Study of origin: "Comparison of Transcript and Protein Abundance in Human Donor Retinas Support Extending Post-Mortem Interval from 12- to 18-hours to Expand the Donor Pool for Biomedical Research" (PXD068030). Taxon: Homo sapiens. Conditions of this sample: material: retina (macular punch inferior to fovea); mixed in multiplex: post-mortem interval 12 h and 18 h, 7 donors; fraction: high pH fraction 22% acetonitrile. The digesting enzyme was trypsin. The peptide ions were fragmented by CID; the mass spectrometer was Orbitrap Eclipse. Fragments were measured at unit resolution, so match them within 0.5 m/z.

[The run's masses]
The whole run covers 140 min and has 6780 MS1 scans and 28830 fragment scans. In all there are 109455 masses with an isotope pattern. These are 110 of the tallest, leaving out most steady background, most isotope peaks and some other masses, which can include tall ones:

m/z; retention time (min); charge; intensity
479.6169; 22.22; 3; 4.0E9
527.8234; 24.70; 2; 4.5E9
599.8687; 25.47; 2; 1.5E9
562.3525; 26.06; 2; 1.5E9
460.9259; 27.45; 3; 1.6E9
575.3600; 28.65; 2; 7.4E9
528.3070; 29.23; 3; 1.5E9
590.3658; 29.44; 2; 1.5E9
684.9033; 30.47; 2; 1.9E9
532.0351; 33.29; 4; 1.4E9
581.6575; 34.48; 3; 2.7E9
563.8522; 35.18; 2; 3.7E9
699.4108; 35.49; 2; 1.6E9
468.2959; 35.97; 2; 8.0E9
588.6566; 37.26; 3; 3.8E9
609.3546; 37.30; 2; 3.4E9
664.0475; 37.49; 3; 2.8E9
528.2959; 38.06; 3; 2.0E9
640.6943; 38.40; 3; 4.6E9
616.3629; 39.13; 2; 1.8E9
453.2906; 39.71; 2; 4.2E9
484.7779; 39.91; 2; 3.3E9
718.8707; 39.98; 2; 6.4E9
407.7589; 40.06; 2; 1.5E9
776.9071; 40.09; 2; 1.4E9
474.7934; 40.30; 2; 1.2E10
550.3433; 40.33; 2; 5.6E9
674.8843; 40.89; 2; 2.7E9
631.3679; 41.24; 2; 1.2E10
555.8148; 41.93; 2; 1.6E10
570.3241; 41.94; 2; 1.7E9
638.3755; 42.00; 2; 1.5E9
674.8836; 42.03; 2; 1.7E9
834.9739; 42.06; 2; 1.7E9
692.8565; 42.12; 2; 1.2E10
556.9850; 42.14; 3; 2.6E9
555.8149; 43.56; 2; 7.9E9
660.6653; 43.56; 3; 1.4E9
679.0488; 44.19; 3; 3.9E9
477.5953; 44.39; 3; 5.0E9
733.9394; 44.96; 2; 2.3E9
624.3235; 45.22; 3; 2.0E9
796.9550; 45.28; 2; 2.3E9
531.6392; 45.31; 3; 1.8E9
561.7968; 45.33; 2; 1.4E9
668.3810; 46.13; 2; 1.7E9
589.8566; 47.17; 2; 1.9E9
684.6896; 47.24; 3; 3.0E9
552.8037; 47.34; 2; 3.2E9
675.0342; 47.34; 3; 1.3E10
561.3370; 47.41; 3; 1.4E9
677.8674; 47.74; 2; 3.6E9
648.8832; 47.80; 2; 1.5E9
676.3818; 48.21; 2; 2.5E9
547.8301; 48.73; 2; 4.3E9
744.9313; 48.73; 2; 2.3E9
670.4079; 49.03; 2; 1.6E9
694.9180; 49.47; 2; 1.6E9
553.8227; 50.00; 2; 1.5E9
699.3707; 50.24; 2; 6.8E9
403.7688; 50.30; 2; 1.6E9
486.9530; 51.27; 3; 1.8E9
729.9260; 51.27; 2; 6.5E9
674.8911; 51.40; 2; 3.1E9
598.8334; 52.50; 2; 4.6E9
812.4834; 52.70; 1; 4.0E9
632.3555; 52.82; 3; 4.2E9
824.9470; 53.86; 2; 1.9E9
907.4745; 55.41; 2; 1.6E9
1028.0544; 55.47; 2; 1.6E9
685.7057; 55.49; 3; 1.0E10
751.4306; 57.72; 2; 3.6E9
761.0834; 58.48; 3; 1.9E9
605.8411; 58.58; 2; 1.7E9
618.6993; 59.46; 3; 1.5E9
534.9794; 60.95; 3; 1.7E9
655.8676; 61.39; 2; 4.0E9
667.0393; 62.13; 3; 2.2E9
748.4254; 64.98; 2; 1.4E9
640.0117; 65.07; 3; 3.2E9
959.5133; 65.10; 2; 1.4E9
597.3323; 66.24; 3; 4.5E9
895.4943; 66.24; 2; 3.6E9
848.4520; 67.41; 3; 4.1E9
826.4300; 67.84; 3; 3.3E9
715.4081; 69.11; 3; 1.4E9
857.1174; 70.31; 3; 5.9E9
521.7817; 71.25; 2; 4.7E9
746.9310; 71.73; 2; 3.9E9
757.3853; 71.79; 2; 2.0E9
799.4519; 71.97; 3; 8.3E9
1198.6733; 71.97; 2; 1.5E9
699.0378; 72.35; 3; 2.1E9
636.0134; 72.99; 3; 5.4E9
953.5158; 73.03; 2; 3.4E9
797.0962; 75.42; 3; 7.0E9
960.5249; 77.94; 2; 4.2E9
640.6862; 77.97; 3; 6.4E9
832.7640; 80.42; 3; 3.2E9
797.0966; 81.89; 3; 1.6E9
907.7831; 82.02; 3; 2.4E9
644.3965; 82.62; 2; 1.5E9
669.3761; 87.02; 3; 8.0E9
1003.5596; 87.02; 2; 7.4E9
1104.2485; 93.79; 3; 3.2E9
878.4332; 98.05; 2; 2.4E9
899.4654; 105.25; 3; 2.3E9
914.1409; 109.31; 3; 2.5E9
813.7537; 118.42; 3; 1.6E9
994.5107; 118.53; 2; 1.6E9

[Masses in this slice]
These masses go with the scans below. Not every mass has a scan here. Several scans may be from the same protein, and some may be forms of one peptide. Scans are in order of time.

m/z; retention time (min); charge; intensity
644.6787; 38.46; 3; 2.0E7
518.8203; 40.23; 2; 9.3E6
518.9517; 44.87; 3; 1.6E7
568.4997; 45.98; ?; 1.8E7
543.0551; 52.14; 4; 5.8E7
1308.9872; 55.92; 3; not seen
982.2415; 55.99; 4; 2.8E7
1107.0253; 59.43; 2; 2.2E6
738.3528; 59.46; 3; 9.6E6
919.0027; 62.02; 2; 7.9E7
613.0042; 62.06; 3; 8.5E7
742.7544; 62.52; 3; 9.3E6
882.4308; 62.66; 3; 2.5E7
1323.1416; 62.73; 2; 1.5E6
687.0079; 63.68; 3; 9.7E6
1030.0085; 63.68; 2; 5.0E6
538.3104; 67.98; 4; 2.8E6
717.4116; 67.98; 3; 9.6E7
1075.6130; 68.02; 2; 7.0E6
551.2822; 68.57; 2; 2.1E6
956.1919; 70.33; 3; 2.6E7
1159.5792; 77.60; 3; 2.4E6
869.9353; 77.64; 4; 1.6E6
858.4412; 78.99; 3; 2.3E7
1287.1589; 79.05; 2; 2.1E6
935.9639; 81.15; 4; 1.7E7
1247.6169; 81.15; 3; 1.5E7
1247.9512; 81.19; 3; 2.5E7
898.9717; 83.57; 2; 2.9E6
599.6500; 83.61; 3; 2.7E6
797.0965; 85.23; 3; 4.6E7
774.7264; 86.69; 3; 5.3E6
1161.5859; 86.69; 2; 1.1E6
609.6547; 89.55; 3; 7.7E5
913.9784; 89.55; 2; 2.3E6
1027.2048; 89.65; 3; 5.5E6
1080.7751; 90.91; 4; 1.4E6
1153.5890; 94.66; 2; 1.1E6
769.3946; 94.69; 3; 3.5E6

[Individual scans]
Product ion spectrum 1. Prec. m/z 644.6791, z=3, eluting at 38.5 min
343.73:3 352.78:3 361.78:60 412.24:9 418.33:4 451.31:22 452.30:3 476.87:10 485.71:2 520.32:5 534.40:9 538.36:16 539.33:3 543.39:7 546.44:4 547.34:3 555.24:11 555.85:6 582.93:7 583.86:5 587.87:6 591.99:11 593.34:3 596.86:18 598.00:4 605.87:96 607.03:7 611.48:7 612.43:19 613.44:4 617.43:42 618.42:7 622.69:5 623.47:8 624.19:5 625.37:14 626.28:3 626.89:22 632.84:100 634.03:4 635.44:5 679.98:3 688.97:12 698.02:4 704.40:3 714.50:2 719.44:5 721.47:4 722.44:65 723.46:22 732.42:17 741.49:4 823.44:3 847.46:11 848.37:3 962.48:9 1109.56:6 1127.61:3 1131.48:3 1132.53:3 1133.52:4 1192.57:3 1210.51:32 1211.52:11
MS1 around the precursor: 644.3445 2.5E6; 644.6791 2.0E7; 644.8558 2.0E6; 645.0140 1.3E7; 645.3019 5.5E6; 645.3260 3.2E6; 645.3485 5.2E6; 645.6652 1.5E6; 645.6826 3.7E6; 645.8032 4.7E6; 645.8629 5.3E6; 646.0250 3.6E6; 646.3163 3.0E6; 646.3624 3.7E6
What each peak is: 451.31 y1; 538.36 y2; 625.37 y3; 722.44 y4; 361.78 y4^2; 823.44 y5; 412.24 y5^2; 485.71 y6^2; 543.39 y7^2; 418.33 b1; 719.44 b4; 847.46 b5; 962.48 b6; 1109.56 b7; 555.24 b7^2; 1210.51 b8; 605.87 b8^2; 698.02 b10^2; 741.49 b11^2; 520.32 y2-18; 704.40 y4-18; 476.87 y6-18^2; 534.40 y7-18^2; 1192.57 b8-18; 596.86 b8-18^2; 688.97 b10-18^2; 732.42 b11-18^2; 452.30 y1 13C; 539.33 y2 13C; 626.28 y3 13C; 723.46 y4 13C; 848.37 b5 13C; 1211.52 b8 13C
Ranked matches:
1. [TMTpro]-LEATQDM[Oxidation]TPSSK[TMTpro], 99%
Source protein: Microtubule-associated protein 2 (MAP2, P11137)

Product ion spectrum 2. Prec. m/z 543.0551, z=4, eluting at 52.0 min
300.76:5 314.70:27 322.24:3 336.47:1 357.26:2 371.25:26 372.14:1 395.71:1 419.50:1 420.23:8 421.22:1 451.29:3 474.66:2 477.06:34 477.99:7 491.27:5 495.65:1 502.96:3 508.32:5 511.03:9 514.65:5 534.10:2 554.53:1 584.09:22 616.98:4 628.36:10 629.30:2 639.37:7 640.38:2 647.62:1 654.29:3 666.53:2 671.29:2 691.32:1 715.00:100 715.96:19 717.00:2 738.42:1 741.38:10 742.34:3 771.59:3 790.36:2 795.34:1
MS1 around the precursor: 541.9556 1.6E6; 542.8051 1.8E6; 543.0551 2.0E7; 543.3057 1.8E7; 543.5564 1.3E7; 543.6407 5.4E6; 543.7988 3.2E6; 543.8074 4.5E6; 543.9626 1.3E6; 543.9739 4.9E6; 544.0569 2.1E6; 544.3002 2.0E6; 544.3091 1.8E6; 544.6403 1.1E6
What each peak is: 451.29 y1; 508.32 y2; 639.37 y3; 502.96 y6^2; 616.98 y8^2; 715.00 y10^2; 477.06 y10^3; 771.59 y11^2; 584.09 y13^3; 420.23 b1; 628.36 b3; 314.70 b3^2; 741.38 b4; 371.25 b4^2; 511.03 b11^3; 421.22 b1 13C; 629.30 b3 13C; 640.38 y3 13C; 742.34 b4 13C
Ranked matches:
1. [TMTpro]-DAHIPVVEEHVMGK[TMTpro], 99%
Source protein: Microtubule-associated protein 2 (MAP2, P11137)

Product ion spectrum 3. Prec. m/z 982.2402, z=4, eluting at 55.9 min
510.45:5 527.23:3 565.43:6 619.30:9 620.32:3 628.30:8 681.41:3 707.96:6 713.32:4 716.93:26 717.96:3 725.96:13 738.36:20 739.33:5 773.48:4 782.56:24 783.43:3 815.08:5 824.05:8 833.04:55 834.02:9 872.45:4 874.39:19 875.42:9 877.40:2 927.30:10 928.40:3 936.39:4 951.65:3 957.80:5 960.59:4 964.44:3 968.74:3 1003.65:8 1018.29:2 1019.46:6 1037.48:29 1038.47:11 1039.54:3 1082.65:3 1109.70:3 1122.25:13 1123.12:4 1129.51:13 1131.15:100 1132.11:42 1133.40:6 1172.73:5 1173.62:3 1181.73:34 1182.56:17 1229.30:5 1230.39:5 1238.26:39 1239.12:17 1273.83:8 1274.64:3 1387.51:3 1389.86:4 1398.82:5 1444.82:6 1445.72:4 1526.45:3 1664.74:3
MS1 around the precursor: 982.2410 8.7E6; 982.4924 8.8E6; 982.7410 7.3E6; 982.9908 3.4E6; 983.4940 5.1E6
What each peak is: 619.30 y5; 874.39 y8; 1129.51 y11; 565.43 y11^2; 738.36 b5; 936.39 b7; 1037.48 b8; 725.96 b13^2; 782.56 b14^2; 1664.74 b15; 833.04 b15^2; 960.59 b18^2; 1019.46 b8-18; 620.32 y5 13C; 739.33 b5 13C; 875.42 y8 13C; 1038.47 b8 13C
Ranked matches:
1. [TMTpro]-SGTSTPTTPGSTAITPGTPPSYSSRTPGTPGTPSYPR at M+2, 60%
Source protein: Microtubule-associated protein 2 (MAP2, P11137), if the peptide is right

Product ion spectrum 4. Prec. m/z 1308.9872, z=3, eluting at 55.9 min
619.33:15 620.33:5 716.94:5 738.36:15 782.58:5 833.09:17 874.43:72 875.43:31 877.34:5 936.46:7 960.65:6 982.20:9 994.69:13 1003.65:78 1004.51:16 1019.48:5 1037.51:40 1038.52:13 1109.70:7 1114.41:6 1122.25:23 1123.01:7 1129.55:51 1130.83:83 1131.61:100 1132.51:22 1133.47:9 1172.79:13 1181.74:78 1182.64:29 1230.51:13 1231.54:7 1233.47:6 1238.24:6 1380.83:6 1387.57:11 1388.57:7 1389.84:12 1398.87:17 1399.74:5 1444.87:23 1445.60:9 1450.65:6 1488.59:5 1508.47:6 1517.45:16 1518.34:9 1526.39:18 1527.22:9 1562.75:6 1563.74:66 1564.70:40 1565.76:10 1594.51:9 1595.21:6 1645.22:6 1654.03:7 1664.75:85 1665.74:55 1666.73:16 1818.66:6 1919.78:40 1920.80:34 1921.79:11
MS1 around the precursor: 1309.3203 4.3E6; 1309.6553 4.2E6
What each peak is: 619.33 y5; 874.43 y8; 1129.55 y11; 1230.51 y12; 1387.57 y13; 1003.65 y19^2; 1130.83 y22^2; 1181.74 y23^2; 1238.24 y24^2; 1444.87 y29^2; 738.36 b5; 936.46 b7; 1037.51 b8; 1450.65 b13; 1563.74 b14; 1664.75 b15; 833.09 b15^2; 960.65 b18^2; 1398.87 b26^2; 1526.39 b29^2; 1654.03 b32^2; 994.69 y19-18^2; 1122.25 y22-18^2; 1019.48 b8-18; 1389.84 b26-18^2; 1517.45 b29-18^2; 1594.51 y32^2 or b31-18^2; 620.33 y5 13C; 875.43 y8 13C; 1038.52 b8 13C; 1231.54 y12 13C; 1388.57 y13 13C; 1564.70 b14 13C; 1665.74 b15 13C
Ranked matches:
1. [TMTpro]-SGTSTPTTPGSTAITPGTPPSYSSR[Deamidated]TPGTPGTPSYPR, 40%
Source protein: Microtubule-associated protein 2 (MAP2, P11137), if the peptide is right

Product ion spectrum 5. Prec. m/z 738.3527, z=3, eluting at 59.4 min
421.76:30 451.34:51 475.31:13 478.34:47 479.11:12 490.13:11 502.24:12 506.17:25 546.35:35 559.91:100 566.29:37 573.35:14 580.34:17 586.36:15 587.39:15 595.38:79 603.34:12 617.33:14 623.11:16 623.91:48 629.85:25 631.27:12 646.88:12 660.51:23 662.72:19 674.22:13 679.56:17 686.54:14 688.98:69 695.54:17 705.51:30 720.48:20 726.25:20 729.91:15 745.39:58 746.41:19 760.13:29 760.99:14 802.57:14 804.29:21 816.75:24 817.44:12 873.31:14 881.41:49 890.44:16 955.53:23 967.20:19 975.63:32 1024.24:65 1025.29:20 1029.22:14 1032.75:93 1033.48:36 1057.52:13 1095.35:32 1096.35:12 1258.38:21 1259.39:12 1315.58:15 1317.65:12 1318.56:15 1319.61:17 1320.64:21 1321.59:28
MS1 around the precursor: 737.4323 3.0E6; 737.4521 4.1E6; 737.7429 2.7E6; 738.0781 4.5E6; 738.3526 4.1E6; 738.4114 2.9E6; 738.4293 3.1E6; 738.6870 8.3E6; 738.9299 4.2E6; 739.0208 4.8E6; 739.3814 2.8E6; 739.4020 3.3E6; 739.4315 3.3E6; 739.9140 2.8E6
What each peak is: 804.29 y6; 967.20 y7; 1024.24 y8; 1095.35 y9; 1258.38 y10; 629.85 y10^2; 686.54 y11^2; 475.31 b2; 546.35 b3; 617.33 b4; 745.39 b5; 955.53 b7; 559.91 b8^2; 595.38 b9^2; 623.91 b10^2; 705.51 b11^2; 975.63 b15^2; 1032.75 b16^2; 586.36 b9-18^2; 746.41 b5 13C; 1025.29 y8 13C; 1096.35 y9 13C; 1259.39 y10 13C
Ranked matches:
1. [TMTpro]-GIAAQPLYAGYC[Carbamidomethyl]NHENM, 99%
Source protein: Beta-hexosaminidase subunit beta (HEXB, P07686)

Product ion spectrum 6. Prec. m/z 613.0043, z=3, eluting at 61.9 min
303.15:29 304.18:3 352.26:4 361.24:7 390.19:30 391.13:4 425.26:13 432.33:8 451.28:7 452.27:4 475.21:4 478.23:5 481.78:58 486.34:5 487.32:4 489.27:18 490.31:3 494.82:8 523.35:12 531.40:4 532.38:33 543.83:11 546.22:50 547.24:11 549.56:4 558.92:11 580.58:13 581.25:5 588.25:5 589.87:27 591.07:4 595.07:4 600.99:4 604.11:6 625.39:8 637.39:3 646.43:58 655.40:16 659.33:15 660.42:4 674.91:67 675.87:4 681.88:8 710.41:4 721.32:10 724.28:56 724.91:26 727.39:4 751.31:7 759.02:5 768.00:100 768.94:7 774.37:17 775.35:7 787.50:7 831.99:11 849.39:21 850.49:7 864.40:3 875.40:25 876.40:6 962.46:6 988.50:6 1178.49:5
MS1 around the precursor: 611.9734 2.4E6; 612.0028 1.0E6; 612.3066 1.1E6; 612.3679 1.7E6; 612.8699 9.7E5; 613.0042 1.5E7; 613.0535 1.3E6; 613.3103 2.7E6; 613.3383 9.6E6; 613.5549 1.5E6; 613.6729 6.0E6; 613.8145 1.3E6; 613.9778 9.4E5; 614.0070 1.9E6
What each peak is: 303.15 y3; 390.19 y4; 489.27 y5; 546.22 y6; 659.33 y7; 774.37 y8; 875.40 y9; 988.50 y10; 494.82 y10^2; 558.92 y11^2; 721.32 b4; 849.39 b5; 425.26 b5^2; 962.46 b6; 481.78 b6^2; 532.38 b7^2; 1178.49 b8; 589.87 b8^2; 646.43 b9^2; 674.91 b10^2; 724.28 b11^2; 768.00 b12^2; 831.99 b14^2; 523.35 b7-18^2; 637.39 b9-18^2; 391.13 y4 13C; 490.31 y5 13C; 547.24 y6 13C; 660.42 y7 13C; 775.35 y8 13C; 850.49 b5 13C; 876.40 y9 13C
Ranked matches:
1. [TMTpro]-SDTLQITDLGVSGAR, 99%
Source protein: Microtubule-associated protein 2 (MAP2, P11137)

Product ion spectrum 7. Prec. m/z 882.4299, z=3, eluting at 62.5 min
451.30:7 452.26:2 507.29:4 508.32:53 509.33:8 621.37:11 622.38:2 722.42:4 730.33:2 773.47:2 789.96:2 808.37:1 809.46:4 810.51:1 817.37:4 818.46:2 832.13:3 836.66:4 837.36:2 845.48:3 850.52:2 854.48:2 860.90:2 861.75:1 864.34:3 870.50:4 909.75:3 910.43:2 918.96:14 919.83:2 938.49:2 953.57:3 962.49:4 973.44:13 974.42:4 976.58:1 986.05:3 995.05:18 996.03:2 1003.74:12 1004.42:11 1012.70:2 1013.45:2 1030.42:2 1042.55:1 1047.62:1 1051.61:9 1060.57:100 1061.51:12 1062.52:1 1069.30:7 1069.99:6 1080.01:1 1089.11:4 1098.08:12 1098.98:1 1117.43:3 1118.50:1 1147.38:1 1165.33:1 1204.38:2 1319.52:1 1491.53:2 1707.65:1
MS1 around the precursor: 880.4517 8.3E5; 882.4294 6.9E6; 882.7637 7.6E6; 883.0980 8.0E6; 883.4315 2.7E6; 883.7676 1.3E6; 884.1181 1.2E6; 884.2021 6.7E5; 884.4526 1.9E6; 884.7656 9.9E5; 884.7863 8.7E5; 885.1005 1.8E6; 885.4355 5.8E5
What each peak is: 451.30 y1; 508.32 y2; 621.37 y3; 722.42 y4; 809.46 y5; 837.36 y14^2; 452.26 b1; 730.33 b3; 817.37 b4; 973.44 b6; 1117.43 b8; 1319.52 b10; 1491.53 b12; 1707.65 b14; 854.48 b14^2; 918.96 b15^2; 962.49 b16^2; 1098.08 b19^2; 845.48 b14-18^2; 909.75 b15-18^2; 953.57 b16-18^2; 1003.74 b17-18^2; 1060.57 b18-18^2; 509.33 y2 13C; 622.38 y3 13C; 810.51 y5 13C; 818.46 b4 13C; 974.42 b6 13C; 1118.50 b8 13C
Ranked matches:
1. [TMTpro]-FDYSGVGSSDGN[Deamidated]SEESTLGK[TMTpro], 95%
Source protein: Palmitoyl-protein thioesterase ABHD10, mitochondrial (ABHD10, Q9NUJ1)

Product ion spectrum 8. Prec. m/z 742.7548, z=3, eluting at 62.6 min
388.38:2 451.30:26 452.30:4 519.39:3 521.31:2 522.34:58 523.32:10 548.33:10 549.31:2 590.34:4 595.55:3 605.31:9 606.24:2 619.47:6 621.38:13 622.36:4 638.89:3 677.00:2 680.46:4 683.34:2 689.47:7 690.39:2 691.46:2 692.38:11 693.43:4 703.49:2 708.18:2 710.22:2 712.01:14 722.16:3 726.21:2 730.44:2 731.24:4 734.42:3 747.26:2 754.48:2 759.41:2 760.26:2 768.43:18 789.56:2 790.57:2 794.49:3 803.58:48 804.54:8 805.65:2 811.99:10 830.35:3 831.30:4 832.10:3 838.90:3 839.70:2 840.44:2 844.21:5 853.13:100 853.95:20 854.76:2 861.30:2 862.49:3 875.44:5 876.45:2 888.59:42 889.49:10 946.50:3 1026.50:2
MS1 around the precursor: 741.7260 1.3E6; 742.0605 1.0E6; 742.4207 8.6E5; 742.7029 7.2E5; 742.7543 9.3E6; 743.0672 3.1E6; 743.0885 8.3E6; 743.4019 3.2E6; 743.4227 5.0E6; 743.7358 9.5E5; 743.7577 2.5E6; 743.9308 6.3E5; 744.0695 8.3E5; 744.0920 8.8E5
What each peak is: nothing assigned
Ranked matches: unassigned

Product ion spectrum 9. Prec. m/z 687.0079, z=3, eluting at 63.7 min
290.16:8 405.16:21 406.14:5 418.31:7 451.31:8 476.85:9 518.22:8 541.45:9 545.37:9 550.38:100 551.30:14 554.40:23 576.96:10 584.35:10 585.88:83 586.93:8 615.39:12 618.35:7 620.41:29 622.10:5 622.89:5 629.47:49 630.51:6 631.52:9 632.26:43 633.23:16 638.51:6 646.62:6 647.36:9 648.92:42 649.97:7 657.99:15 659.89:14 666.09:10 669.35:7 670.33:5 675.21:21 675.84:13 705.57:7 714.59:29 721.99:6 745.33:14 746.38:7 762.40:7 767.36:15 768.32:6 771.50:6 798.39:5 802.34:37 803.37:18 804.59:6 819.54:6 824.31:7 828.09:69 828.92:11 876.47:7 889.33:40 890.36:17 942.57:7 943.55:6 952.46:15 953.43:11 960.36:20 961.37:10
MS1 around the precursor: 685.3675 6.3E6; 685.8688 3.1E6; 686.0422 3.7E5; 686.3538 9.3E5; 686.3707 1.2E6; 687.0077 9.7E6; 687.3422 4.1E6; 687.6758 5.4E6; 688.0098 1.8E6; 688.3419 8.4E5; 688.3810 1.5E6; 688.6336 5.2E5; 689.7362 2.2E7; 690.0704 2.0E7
What each peak is: 290.16 y2; 405.16 y3; 518.22 y4; 632.26 y5; 745.33 y6; 802.34 y7; 889.33 y8; 960.36 y9; 554.40 y10^2; 618.35 y11^2; 418.31 b1; 767.36 b4; 824.31 b5; 952.46 b6; 550.38 b7^2; 585.88 b8^2; 629.47 b9^2; 657.99 b10^2; 714.59 b11^2; 771.50 b12^2; 828.09 b13^2; 545.37 y10-18^2; 576.96 b8-18^2; 648.92 b10-18^2; 762.40 b12-18^2; 876.47 b14-18^2; 620.41 b3 or b9-18^2; 406.14 y3 13C; 633.23 y5 13C; 746.38 y6 13C; 768.32 b4 13C; 803.37 y7 13C; 890.36 y8 13C; 953.43 b6 13C; 961.37 y9 13C
Ranked matches:
1. [TMTpro]-ISDFGQM[Oxidation]ASGLNIDDR, 99%
Source protein: Microtubule-associated protein 2 (MAP2, P11137)

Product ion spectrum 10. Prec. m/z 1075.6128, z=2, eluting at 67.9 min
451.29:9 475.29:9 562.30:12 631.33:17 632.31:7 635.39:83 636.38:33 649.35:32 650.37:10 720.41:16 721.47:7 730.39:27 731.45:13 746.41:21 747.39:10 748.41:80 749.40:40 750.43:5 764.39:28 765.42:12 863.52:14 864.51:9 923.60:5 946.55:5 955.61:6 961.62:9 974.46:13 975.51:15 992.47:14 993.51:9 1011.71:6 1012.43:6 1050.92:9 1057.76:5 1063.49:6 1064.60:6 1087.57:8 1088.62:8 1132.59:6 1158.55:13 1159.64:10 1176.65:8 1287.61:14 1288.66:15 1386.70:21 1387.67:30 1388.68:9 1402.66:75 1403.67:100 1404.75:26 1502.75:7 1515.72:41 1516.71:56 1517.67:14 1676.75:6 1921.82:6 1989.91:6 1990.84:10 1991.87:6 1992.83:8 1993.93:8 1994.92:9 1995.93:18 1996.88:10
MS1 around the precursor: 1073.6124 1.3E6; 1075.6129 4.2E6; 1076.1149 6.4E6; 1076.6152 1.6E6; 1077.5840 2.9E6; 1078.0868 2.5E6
What each peak is: 451.29 y1; 635.39 y3; 764.39 y4; 863.52 y5; 992.47 y6; 1063.49 y7; 1176.65 y8; 1402.66 y10; 475.29 b2; 562.30 b3; 649.35 b4; 748.41 b5; 974.46 b7; 1087.57 b8; 1158.55 b9; 1287.61 b10; 1386.70 b11; 1515.72 b12; 746.41 y4-18; 975.51 y6-17; 1288.66 y9-17; 631.33 b4-18; 730.39 b5-18; 720.41 a5; 946.55 a7; 636.38 y3 13C; 650.37 b4 13C; 731.45 b5-18 13C; 749.40 b5 13C; 765.42 y4 13C; 864.51 y5 13C; 993.51 y6 13C; 1159.64 b9 13C
Ranked matches:
1. [TMTpro]-GLSSVPEIAEVEPSK[TMTpro], 99%
Source protein: Microtubule-associated protein 2 (MAP2, P11137)

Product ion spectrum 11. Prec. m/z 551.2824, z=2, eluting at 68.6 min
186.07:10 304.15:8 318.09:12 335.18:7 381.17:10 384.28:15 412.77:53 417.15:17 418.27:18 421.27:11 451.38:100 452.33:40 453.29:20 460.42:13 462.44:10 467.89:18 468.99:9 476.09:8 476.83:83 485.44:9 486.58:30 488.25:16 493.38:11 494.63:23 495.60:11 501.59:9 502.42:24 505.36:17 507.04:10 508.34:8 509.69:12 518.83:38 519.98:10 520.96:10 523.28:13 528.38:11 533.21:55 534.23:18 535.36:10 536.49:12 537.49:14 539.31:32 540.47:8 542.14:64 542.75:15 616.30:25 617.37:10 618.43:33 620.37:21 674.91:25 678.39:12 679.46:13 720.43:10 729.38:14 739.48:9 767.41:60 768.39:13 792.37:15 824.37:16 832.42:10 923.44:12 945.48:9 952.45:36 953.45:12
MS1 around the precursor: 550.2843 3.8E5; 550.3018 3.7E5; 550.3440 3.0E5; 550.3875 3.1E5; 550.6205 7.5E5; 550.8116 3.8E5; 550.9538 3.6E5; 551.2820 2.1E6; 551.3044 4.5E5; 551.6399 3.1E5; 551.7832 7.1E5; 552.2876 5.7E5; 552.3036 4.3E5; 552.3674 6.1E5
Relative to scan 9, the neutral mass is about 957.45 Da lighter. The peaks in common include that scan's b1, b4, b5 and b6.
What each peak is: 335.18 y3; 418.27 b1; 505.36 b2; 620.37 b3; 767.41 b4; 824.37 b5; 952.45 b6; 318.09 y3-17; 542.14 precursor-18^2; 768.39 b4 13C; 953.45 b6 13C
Ranked matches:
1. [TMTpro]-ISDFGQM, 99%
Source protein: Microtubule-associated protein 2 (MAP2, P11137)

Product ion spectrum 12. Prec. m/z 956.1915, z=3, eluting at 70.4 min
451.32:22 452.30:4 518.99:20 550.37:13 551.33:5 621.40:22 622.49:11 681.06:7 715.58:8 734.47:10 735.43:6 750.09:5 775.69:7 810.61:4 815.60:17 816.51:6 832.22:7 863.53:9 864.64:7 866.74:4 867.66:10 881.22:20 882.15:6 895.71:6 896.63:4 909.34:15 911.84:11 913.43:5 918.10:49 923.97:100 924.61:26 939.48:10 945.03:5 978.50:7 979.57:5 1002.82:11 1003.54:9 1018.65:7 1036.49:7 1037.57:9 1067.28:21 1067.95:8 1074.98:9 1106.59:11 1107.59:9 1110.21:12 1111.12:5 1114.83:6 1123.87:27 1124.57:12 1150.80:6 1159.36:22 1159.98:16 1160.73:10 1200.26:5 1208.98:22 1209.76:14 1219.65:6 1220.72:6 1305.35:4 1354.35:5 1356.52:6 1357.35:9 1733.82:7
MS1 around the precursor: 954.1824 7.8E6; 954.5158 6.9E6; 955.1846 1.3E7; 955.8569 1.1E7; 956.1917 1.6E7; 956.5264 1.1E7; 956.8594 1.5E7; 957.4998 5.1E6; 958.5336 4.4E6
What each peak is: 451.32 y1; 550.37 y2; 621.40 y3; 734.47 y4; 863.53 y5; 978.50 y6; 1106.59 y7; 1219.65 y8; 681.06 b6^2; 881.22 b10^2; 945.03 b11^2; 1002.82 b12^2; 1067.28 b13^2; 1123.87 b14^2; 1159.36 b15^2; 1208.98 b16^2; 1036.49 b4-98; 518.99 b4-98^2; 775.69 b9-98^2; 815.60 b9-18^2; 832.22 b10-98^2; 1074.98 b14-98^2; 1110.21 b15-98^2; 1159.98 b16-98^2; 923.97 precursor-98^3; 452.30 y1 13C; 551.33 y2 13C; 622.49 y3 13C; 735.43 y4 13C; 979.57 y6 13C; 1107.59 y7 13C; 1220.72 y8 13C
Ranked matches:
1. [TMTpro]-K[TMTpro]ETS[Phospho]PESSLIQDEIAVK[TMTpro], 80%
2. [TMTpro]-K[TMTpro]ETSPESS[Phospho]LIQDEIAVK[TMTpro], 5%
3. [TMTpro]-K[TMTpro]ET[Phospho]SPESSLIQDEIAVK[TMTpro], 5%
Same sequence; the site is what is uncertain.
Source protein: Microtubule-associated protein 2 (MAP2, P11137)

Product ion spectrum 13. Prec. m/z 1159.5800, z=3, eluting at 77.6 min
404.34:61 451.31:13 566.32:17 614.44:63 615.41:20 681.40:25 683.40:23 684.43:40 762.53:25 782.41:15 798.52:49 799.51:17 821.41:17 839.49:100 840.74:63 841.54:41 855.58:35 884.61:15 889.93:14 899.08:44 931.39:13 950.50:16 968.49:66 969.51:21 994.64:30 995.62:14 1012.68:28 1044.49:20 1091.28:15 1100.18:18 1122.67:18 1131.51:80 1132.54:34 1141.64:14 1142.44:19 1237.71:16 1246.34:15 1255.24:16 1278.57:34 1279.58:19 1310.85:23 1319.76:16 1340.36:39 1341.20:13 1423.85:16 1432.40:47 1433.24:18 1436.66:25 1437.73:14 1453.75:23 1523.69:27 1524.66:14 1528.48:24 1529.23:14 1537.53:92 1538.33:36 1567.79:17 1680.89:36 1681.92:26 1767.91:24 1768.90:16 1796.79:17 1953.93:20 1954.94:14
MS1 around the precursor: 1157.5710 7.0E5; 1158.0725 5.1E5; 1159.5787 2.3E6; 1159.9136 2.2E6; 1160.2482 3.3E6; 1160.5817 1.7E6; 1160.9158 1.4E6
What each peak is: 451.31 y1; 566.32 y2; 681.40 y3; 782.41 y4; 839.49 y5; 968.49 y6; 1131.51 y7; 1278.57 y8; 1436.66 y10; 1523.69 y11; 762.53 y11^2; 855.58 y13^2; 1796.79 y14; 899.08 y14^2; 1012.68 y16^2; 1340.36 y22^2; 1432.40 y24^2; 1537.53 y26^2; 404.34 b1; 614.44 b3; 798.52 b5; 994.64 b7; 1122.67 b8; 1237.71 b9; 1453.75 b11; 1567.79 b12; 1680.89 b13; 840.74 b13^2; 1767.91 b14; 884.61 b14^2; 1953.93 b16; 1100.18 b19^2; 1255.24 b21^2; 1319.76 b22^2; 821.41 y5-18; 950.50 y6-18; 889.93 y14-18^2; 1091.28 b19-18^2; 1246.34 b21-18^2; 1310.85 b22-18^2; 615.41 b3 13C; 799.51 b5 13C; 969.51 y6 13C; 995.62 b7 13C; 1132.54 y7 13C; 1279.58 y8 13C; 1437.73 y10 13C; 1524.66 y11 13C; 1681.92 b13 13C; 1768.90 b14 13C; 1954.94 b16 13C
Ranked matches:
1. [TMTpro]-VPLPSPVQDSENLSGESGTFYEGTDDK[TMTpro], 99%
Source protein: Microtubule-associated protein 2 (MAP2, P11137)

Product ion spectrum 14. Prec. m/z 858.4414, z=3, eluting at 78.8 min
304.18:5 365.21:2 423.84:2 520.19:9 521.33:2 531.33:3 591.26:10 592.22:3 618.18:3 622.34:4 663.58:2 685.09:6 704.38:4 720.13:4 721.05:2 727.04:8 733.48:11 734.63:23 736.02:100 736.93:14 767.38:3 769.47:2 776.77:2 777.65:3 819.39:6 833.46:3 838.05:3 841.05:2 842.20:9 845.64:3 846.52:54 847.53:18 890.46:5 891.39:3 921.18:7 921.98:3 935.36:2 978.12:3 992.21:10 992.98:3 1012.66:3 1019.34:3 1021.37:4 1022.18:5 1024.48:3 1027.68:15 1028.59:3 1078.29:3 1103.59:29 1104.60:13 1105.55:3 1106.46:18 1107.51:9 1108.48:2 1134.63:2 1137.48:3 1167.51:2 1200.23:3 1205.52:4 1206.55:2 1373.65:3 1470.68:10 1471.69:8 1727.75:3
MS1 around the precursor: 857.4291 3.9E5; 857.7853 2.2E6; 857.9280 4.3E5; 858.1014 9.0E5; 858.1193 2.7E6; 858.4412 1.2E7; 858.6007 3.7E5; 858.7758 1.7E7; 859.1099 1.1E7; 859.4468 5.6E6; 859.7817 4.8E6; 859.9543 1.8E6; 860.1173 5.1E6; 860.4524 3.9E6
What each peak is: 304.18 y2; 520.19 y4; 591.26 y5; 704.38 y6; 819.39 y7; 890.46 y8; 1106.46 y10; 1205.52 y11; 1373.65 y13; 1470.68 y14; 736.02 y14^2; 1727.75 y16; 921.18 y17^2; 733.48 b4; 846.52 b5; 1103.59 b7; 685.09 b10^2; 734.63 b11^2; 842.20 b13^2; 992.21 b16^2; 1027.68 b17^2; 1200.23 b20^2; 727.04 y14-18^2; 833.46 b13-18^2; 521.33 y4 13C; 592.22 y5 13C; 847.53 b5 13C; 1104.60 b7 13C; 1107.51 y10 13C; 1206.55 y11 13C; 1471.69 y14 13C
Ranked matches:
1. [TMTpro]-LSVEIPC[Carbamidomethyl]PPAVSEADLATDER, 99%
Source protein: Microtubule-associated protein 2 (MAP2, P11137)

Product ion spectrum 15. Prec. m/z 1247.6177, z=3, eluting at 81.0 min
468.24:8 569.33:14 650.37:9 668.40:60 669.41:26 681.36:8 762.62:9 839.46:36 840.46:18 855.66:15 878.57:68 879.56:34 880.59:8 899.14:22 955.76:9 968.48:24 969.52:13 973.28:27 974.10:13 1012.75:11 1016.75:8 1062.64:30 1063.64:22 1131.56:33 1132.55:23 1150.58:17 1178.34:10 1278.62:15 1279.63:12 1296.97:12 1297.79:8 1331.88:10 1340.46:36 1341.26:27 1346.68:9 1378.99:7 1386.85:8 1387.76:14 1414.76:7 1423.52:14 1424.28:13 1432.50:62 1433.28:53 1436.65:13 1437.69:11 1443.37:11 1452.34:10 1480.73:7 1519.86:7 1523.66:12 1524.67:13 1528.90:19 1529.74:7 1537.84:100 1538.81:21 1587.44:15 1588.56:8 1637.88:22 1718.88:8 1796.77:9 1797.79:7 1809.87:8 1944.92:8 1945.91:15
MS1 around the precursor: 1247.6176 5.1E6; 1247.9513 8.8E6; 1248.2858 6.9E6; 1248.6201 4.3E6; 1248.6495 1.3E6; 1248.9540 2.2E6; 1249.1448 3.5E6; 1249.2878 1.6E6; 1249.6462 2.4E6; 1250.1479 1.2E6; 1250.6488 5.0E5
Compared with scan 13, the neutral mass is about 264.11 Da heavier. The peaks in common include that scan's y11, y11^2, y13^2, y14, y14^2, y16^2, y22^2 and y24^2. Moved by the same mass: that scan's b1 to 668.40 (b3 here), b3 to 878.57 (b5 here), b5 to 1062.64 (b7 here), b8 to 1386.85 (b10 here), b13 to 1944.92 (b15 here).
What each peak is: 681.36 y3; 839.46 y5; 968.48 y6; 1131.56 y7; 1278.62 y8; 1436.65 y10; 1523.66 y11; 762.62 y11^2; 855.66 y13^2; 1796.77 y14; 899.14 y14^2; 955.76 y15^2; 1012.75 y16^2; 1178.34 y19^2; 1340.46 y22^2; 1432.50 y24^2; 468.24 b1; 569.33 b2; 668.40 b3; 878.57 b5; 1062.64 b7; 1386.85 b10; 1944.92 b15; 973.28 b15^2; 1016.75 b16^2; 650.37 b3-18; 669.41 b3 13C; 840.46 y5 13C; 879.56 b5 13C; 969.52 y6 13C; 1063.64 b7 13C; 1132.55 y7 13C; 1279.63 y8 13C; 1437.69 y10 13C; 1524.67 y11 13C; 1797.79 y14 13C
Ranked matches:
1. [TMTpro]-YTVPLPSPVQDSENLSGESGTFYEGTDDK[TMTpro], 99%
Source protein: Microtubule-associated protein 2 (MAP2, P11137)

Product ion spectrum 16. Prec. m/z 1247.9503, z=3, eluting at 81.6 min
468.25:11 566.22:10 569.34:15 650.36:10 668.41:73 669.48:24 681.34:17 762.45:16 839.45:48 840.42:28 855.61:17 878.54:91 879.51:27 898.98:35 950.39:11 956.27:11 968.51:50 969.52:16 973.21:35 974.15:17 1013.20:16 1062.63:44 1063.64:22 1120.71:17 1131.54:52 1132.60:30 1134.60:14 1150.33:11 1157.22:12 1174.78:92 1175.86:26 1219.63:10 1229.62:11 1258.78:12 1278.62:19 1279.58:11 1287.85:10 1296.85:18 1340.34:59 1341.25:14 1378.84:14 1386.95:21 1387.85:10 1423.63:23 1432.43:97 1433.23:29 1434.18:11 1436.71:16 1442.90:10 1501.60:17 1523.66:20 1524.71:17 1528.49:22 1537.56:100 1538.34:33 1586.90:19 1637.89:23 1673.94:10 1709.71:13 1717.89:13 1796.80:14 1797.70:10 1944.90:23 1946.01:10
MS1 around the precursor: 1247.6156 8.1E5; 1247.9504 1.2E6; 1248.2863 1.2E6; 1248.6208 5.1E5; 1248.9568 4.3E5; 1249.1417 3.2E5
What each peak is: 681.34 y3; 839.45 y5; 968.51 y6; 1131.54 y7; 1278.62 y8; 1436.71 y10; 1523.66 y11; 762.45 y11^2; 1709.71 y13; 855.61 y13^2; 1796.80 y14; 898.98 y14^2; 1120.71 y18^2; 1340.34 y22^2; 1432.43 y24^2; 1537.56 y26^2; 1586.90 y27^2; 468.25 b1; 569.34 b2; 668.41 b3; 878.54 b5; 1062.63 b7; 1258.78 b9; 1717.89 b13; 1944.90 b15; 973.21 b15^2; 950.39 y6-18; 650.36 b3-18; 1296.85 b22-18^2; 1442.90 b24-18^2; 566.22 y2 or y7^2; 1386.95 b10 or b23^2; 669.48 b3 13C; 840.42 y5 13C; 879.51 b5 13C; 969.52 y6 13C; 1063.64 b7 13C; 1132.60 y7 13C; 1279.58 y8 13C; 1524.71 y11 13C; 1797.70 y14 13C; 1946.01 b15 13C
Ranked matches:
1. [TMTpro]-YTVPLPSPVQDSENLSGESGTFYEGTDDK[TMTpro] at M+1, 98%
Source protein: Microtubule-associated protein 2 (MAP2, P11137)

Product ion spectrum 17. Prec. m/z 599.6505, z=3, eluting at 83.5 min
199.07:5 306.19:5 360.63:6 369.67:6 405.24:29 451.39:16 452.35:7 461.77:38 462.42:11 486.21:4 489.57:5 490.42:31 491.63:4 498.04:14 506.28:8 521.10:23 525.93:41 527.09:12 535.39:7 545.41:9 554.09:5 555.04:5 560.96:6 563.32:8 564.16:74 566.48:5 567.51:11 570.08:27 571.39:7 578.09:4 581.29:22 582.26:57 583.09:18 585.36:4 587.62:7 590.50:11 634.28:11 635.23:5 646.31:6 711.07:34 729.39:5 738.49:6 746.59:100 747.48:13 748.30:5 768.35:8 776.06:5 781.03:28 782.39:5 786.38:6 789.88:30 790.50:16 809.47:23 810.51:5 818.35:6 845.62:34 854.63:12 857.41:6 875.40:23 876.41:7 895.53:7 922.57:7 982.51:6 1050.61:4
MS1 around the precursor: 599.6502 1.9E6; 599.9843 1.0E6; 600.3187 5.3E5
What each peak is: 306.19 y3; 506.28 y5; 634.28 y6; 818.35 y8; 875.40 y9; 738.49 b4; 809.47 b5; 405.24 b5^2; 922.57 b6; 461.77 b6^2; 490.42 b7^2; 1050.61 b8; 525.93 b8^2; 582.26 b9^2; 711.07 b11^2; 746.59 b12^2; 789.88 b13^2; 854.63 b14^2; 729.39 y7-18; 563.32 b2-17; 781.03 b13-18^2; 845.62 b14-18^2; 635.23 y6 13C; 810.51 b5 13C; 876.41 y9 13C
Ranked matches:
1. [TMTpro]-FQSAAIGALQEASEA, 90%
Source protein: Histone H3.3 (H3-3A, P84243) (or a close relative)

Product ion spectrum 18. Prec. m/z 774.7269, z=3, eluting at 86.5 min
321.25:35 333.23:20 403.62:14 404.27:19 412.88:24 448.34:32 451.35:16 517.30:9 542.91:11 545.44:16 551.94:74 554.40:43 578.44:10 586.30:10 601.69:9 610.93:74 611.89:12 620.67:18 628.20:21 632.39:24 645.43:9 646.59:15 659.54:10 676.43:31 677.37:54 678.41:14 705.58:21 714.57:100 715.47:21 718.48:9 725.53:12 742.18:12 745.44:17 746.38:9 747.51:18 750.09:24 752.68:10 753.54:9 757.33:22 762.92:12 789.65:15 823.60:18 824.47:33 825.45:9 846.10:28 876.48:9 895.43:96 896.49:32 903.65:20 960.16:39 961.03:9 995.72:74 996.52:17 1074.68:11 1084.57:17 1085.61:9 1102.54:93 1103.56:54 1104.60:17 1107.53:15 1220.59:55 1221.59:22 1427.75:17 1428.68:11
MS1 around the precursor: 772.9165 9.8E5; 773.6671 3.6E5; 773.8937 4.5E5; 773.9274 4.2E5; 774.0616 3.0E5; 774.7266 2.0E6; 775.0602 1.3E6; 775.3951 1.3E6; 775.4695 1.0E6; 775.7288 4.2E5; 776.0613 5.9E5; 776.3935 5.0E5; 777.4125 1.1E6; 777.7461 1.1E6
What each peak is: 333.23 y3; 404.27 y4; 517.30 y5; 632.39 y6; 745.44 y7; 876.48 y8; 1102.54 y10; 551.94 y10^2; 1427.75 y13; 714.57 y13^2; 750.09 y14^2; 823.60 y15^2; 578.44 b3; 677.37 b4; 824.47 b5; 412.88 b5^2; 895.43 b6; 448.34 b6^2; 1107.53 b8; 554.40 b8^2; 1220.59 b9; 610.93 b9^2; 659.54 b10^2; 789.65 b12^2; 846.10 b13^2; 903.65 b14^2; 960.16 b15^2; 995.72 b16^2; 1074.68 b18^2; 1084.57 y10-18; 542.91 y10-18^2; 678.41 b4 13C; 746.38 y7 13C; 825.45 b5 13C; 896.49 b6 13C; 1085.61 y10-18 13C; 1103.56 y10 13C; 1221.59 b9 13C; 1428.68 y13 13C
Ranked matches:
1. [TMTpro]-N[Deamidated]GTVM[Oxidation]APDLPEMLDLAGTR, 90%
Source protein: Microtubule-associated protein 2 (MAP2, P11137)

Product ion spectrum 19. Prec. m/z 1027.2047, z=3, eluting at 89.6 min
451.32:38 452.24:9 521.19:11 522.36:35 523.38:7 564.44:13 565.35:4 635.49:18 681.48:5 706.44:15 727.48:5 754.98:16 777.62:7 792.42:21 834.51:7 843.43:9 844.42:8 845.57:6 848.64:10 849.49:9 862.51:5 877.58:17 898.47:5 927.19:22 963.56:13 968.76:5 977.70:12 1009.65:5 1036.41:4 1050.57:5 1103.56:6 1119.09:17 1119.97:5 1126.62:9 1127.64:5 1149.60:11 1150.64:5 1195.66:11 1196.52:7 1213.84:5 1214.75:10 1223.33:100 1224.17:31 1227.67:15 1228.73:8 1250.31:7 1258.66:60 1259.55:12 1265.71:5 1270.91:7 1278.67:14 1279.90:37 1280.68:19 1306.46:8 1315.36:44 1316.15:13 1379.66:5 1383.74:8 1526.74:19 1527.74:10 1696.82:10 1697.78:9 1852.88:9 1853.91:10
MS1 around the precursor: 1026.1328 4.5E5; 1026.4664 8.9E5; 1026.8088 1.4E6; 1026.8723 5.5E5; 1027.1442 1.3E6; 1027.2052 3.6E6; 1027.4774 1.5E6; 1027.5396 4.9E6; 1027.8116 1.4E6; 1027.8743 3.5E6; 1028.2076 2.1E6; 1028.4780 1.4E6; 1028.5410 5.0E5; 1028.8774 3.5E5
What each peak is: 451.32 y1; 522.36 y2; 635.49 y3; 706.44 y4; 834.51 y5; 963.56 y6; 1126.62 y7; 1227.67 y8; 1383.74 y10; 777.62 y12^2; 792.42 b5; 1036.41 b7; 1149.60 b8; 1278.67 b9; 1379.66 b10; 1526.74 b11; 1696.82 b13; 877.58 b14^2; 1852.88 b15; 927.19 b15^2; 977.70 b16^2; 1223.33 b20^2; 1279.90 b21^2; 1315.36 b22^2; 754.98 b11-18^2; 452.24 y1 13C; 523.38 y2 13C; 1127.64 y7 13C; 1150.64 b8 13C; 1228.73 y8 13C; 1527.74 b11 13C; 1697.78 b13 13C; 1853.91 b15 13C
Ranked matches:
1. [TMTpro]-TEEAGDEIETFGLGVTYEQALAK[TMTpro], 99%
Source protein: Microtubule-associated protein 2 (MAP2, P11137)

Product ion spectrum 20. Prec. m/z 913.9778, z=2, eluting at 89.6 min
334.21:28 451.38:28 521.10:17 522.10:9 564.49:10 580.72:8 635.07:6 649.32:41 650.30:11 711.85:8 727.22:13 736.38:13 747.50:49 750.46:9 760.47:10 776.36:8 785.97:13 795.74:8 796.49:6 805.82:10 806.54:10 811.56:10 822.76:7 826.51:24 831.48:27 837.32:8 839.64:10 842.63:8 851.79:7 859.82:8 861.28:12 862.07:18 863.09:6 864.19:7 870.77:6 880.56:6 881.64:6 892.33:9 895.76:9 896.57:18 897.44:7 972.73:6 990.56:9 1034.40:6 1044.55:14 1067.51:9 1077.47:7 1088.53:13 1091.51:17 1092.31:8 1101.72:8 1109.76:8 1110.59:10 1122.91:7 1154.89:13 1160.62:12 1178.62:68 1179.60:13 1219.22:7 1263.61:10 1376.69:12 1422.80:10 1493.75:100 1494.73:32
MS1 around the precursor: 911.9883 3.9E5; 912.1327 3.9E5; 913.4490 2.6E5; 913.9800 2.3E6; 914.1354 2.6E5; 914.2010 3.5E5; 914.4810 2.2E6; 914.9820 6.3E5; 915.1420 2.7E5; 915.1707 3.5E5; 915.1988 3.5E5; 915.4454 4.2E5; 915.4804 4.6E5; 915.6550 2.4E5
What each peak is: 334.21 y3; 649.32 y6; 736.38 y7; 837.32 y8; 1067.51 y10; 760.47 b4; 990.56 b6; 1091.51 b7; 1178.62 b8; 1422.80 b10; 1493.75 b11; 1160.62 b8-18; 650.30 y6 13C; 1092.31 b7 13C; 1179.60 b8 13C; 1494.73 b11 13C
Ranked matches:
1. [TMTpro]-NEIVTETSPFAPAF, 99%
Source protein: Microtubule-associated protein 2 (MAP2, P11137)

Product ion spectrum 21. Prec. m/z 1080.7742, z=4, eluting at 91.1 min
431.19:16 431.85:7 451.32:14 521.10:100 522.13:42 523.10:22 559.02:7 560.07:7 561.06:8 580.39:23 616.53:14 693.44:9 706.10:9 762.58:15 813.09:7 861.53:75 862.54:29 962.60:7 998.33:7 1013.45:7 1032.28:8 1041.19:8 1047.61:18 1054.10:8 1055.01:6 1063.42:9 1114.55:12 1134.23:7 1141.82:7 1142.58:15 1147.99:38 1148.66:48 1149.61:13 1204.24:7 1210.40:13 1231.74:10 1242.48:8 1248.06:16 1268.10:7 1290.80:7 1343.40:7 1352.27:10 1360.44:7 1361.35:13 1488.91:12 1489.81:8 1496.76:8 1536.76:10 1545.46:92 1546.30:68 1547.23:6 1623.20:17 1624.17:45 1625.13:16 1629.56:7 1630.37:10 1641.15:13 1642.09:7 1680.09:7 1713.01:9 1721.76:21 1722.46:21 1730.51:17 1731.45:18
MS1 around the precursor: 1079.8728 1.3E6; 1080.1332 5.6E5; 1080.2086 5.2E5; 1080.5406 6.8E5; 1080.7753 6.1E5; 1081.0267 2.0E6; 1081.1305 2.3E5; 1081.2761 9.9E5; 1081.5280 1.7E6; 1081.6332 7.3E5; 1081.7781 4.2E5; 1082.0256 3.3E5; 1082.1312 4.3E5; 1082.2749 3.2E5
What each peak is: 451.32 y1; 580.39 y2; 693.44 y3; 861.53 y5; 962.60 y6; 1231.74 y9; 616.53 y9^2; 706.10 b11^2; 762.58 b12^2; 813.09 b13^2; 1141.82 b19^2; 1488.91 b25^2; 1545.46 b26^2; 1629.56 b28^2; 1680.09 b29^2; 1730.51 b30^2; 1148.66 y19-18^2; 1721.76 b30-17^2 or b30-18^2; 862.54 y5 13C
Ranked matches:
1. [TMTpro]-GHDLSPLASDILTNTS[Phospho]GSMDEGDDYLPATTPALEK[TMTpro], 40%
2. [TMTpro]-GHDLSPLASDILTNTSGS[Phospho]MDEGDDYLPATTPALEK[TMTpro], 30%
3. [TMTpro]-GHDLSPLASDILTNT[Phospho]SGSMDEGDDYLPATTPALEK[TMTpro], 10%
4. [TMTpro]-GHDLSPLASDILTNTSGSMDEGDDY[Phospho]LPATTPALEK[TMTpro], 5%
Same sequence; the site is what is uncertain.
Source protein: Microtubule-associated protein 2 (MAP2, P11137)

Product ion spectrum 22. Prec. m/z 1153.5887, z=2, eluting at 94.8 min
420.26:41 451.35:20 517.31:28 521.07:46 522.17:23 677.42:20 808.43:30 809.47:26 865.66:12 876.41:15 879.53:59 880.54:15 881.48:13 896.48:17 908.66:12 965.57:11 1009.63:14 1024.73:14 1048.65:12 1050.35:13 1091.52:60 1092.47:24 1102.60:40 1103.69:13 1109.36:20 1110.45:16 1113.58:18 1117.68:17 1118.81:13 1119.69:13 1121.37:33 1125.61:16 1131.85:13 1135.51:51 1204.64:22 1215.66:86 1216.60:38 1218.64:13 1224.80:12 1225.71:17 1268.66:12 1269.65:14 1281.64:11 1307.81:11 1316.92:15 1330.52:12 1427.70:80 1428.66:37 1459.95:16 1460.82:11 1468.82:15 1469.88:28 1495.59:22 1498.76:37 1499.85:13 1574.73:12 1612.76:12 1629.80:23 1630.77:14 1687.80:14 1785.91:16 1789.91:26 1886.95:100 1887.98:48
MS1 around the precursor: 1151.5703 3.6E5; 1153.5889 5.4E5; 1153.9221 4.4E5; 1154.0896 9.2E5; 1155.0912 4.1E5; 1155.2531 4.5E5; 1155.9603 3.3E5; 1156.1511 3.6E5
Against scan 18, this peptide measures about 16.00 Da lighter. Recurring here: that scan's b4, y5, y8, y10 and y13. Moved by the same mass: scan 18's b5 to 808.43, b6 to 879.53, b8 to 1091.52, b9 to 1204.64.
What each peak is: 517.31 y5; 876.41 y8; 1102.60 y10; 1215.66 y11; 1427.70 y13; 1498.76 y14; 1629.80 y15; 1886.95 y18; 420.26 b1; 677.42 b4; 808.43 b5; 879.53 b6; 1091.52 b8; 1204.64 b9; 1789.91 b14; 1612.76 y15-17; 880.54 b6 13C; 1092.47 b8 13C; 1103.69 y10 13C; 1216.60 y11 13C; 1428.66 y13 13C; 1499.85 y14 13C; 1630.77 y15 13C; 1887.98 y18 13C
Ranked matches:
1. [TMTpro]-N[Deamidated]GTVMAPDLPEMLDLAGTR, 98%
Source protein: Microtubule-associated protein 2 (MAP2, P11137)

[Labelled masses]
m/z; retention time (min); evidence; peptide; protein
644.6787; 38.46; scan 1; [TMTpro]-LEATQDM[Oxidation]TPSSK[TMTpro]; MAP2
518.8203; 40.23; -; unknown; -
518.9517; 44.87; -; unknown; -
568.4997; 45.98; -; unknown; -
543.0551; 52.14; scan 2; [TMTpro]-DAHIPVVEEHVMGK[TMTpro]; MAP2
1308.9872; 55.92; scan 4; [TMTpro]-SGTSTPTTPGSTAITPGTPPSYSSR[Deamidated]TPGTPGTPSYPR (only a guess); MAP2, if the peptide is right
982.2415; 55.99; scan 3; [TMTpro]-SGTSTPTTPGSTAITPGTPPSYSSRTPGTPGTPSYPR at M+2 (uncertain); MAP2, if the peptide is right
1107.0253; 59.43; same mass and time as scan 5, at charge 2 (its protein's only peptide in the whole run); [TMTpro]-GIAAQPLYAGYC[Carbamidomethyl]NHENM; HEXB (rests on one peptide)
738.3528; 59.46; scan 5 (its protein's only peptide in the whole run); [TMTpro]-GIAAQPLYAGYC[Carbamidomethyl]NHENM; HEXB (rests on one peptide)
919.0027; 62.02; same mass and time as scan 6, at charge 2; [TMTpro]-SDTLQITDLGVSGAR; MAP2
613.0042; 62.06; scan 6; [TMTpro]-SDTLQITDLGVSGAR; MAP2
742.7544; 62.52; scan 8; unknown; -
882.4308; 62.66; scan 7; [TMTpro]-FDYSGVGSSDGN[Deamidated]SEESTLGK[TMTpro]; ABHD10
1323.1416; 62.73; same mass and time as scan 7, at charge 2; [TMTpro]-FDYSGVGSSDGN[Deamidated]SEESTLGK[TMTpro]; ABHD10
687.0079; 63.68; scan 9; [TMTpro]-ISDFGQM[Oxidation]ASGLNIDDR; MAP2
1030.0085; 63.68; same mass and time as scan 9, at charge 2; [TMTpro]-ISDFGQM[Oxidation]ASGLNIDDR; MAP2
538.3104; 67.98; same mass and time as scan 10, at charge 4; [TMTpro]-GLSSVPEIAEVEPSK[TMTpro]; MAP2
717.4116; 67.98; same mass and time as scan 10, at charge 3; [TMTpro]-GLSSVPEIAEVEPSK[TMTpro]; MAP2
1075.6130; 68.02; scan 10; [TMTpro]-GLSSVPEIAEVEPSK[TMTpro]; MAP2
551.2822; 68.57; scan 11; [TMTpro]-ISDFGQM; MAP2
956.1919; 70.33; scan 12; [TMTpro]-K[TMTpro]ETS[Phospho]PESSLIQDEIAVK[TMTpro] (site uncertain); MAP2
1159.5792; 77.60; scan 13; [TMTpro]-VPLPSPVQDSENLSGESGTFYEGTDDK[TMTpro]; MAP2
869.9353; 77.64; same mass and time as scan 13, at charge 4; [TMTpro]-VPLPSPVQDSENLSGESGTFYEGTDDK[TMTpro]; MAP2
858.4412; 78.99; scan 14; [TMTpro]-LSVEIPC[Carbamidomethyl]PPAVSEADLATDER; MAP2
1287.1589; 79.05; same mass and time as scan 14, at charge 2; [TMTpro]-LSVEIPC[Carbamidomethyl]PPAVSEADLATDER; MAP2
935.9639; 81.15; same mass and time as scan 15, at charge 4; [TMTpro]-YTVPLPSPVQDSENLSGESGTFYEGTDDK[TMTpro]; MAP2
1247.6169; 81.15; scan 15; [TMTpro]-YTVPLPSPVQDSENLSGESGTFYEGTDDK[TMTpro]; MAP2
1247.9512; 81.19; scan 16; [TMTpro]-YTVPLPSPVQDSENLSGESGTFYEGTDDK[TMTpro] at M+1; MAP2
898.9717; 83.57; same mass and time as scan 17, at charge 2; [TMTpro]-FQSAAIGALQEASEA; H3-3A (or a close relative)
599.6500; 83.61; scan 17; [TMTpro]-FQSAAIGALQEASEA; H3-3A (or a close relative)
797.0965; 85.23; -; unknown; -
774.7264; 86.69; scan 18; [TMTpro]-N[Deamidated]GTVM[Oxidation]APDLPEMLDLAGTR; MAP2
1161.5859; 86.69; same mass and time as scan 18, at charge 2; [TMTpro]-N[Deamidated]GTVM[Oxidation]APDLPEMLDLAGTR; MAP2
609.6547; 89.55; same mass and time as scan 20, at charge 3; [TMTpro]-NEIVTETSPFAPAF; MAP2
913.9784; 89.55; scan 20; [TMTpro]-NEIVTETSPFAPAF; MAP2
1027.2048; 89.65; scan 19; [TMTpro]-TEEAGDEIETFGLGVTYEQALAK[TMTpro]; MAP2
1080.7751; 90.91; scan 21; [TMTpro]-GHDLSPLASDILTNTS[Phospho]GSMDEGDDYLPATTPALEK[TMTpro] (site uncertain); MAP2
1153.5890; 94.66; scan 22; [TMTpro]-N[Deamidated]GTVMAPDLPEMLDLAGTR; MAP2
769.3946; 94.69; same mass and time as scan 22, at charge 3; [TMTpro]-N[Deamidated]GTVMAPDLPEMLDLAGTR; MAP2

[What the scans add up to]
- Scans 1, 2, 6, 9, 10, 11, 12, 13, 14, 15, 16, 18, 19, 20, 21 and 22: 14 peptides of Microtubule-associated protein 2 (MAP2, P11137). These scans cover residues 331-344, 393-406, 721-755, 798-816, 875-903, 980-1002, 1018-1032, 1050-1065, 1072-1083, 1152-1189 and 1252-1266 of its 1827 residues. Scans 3 and 4 may belong here too.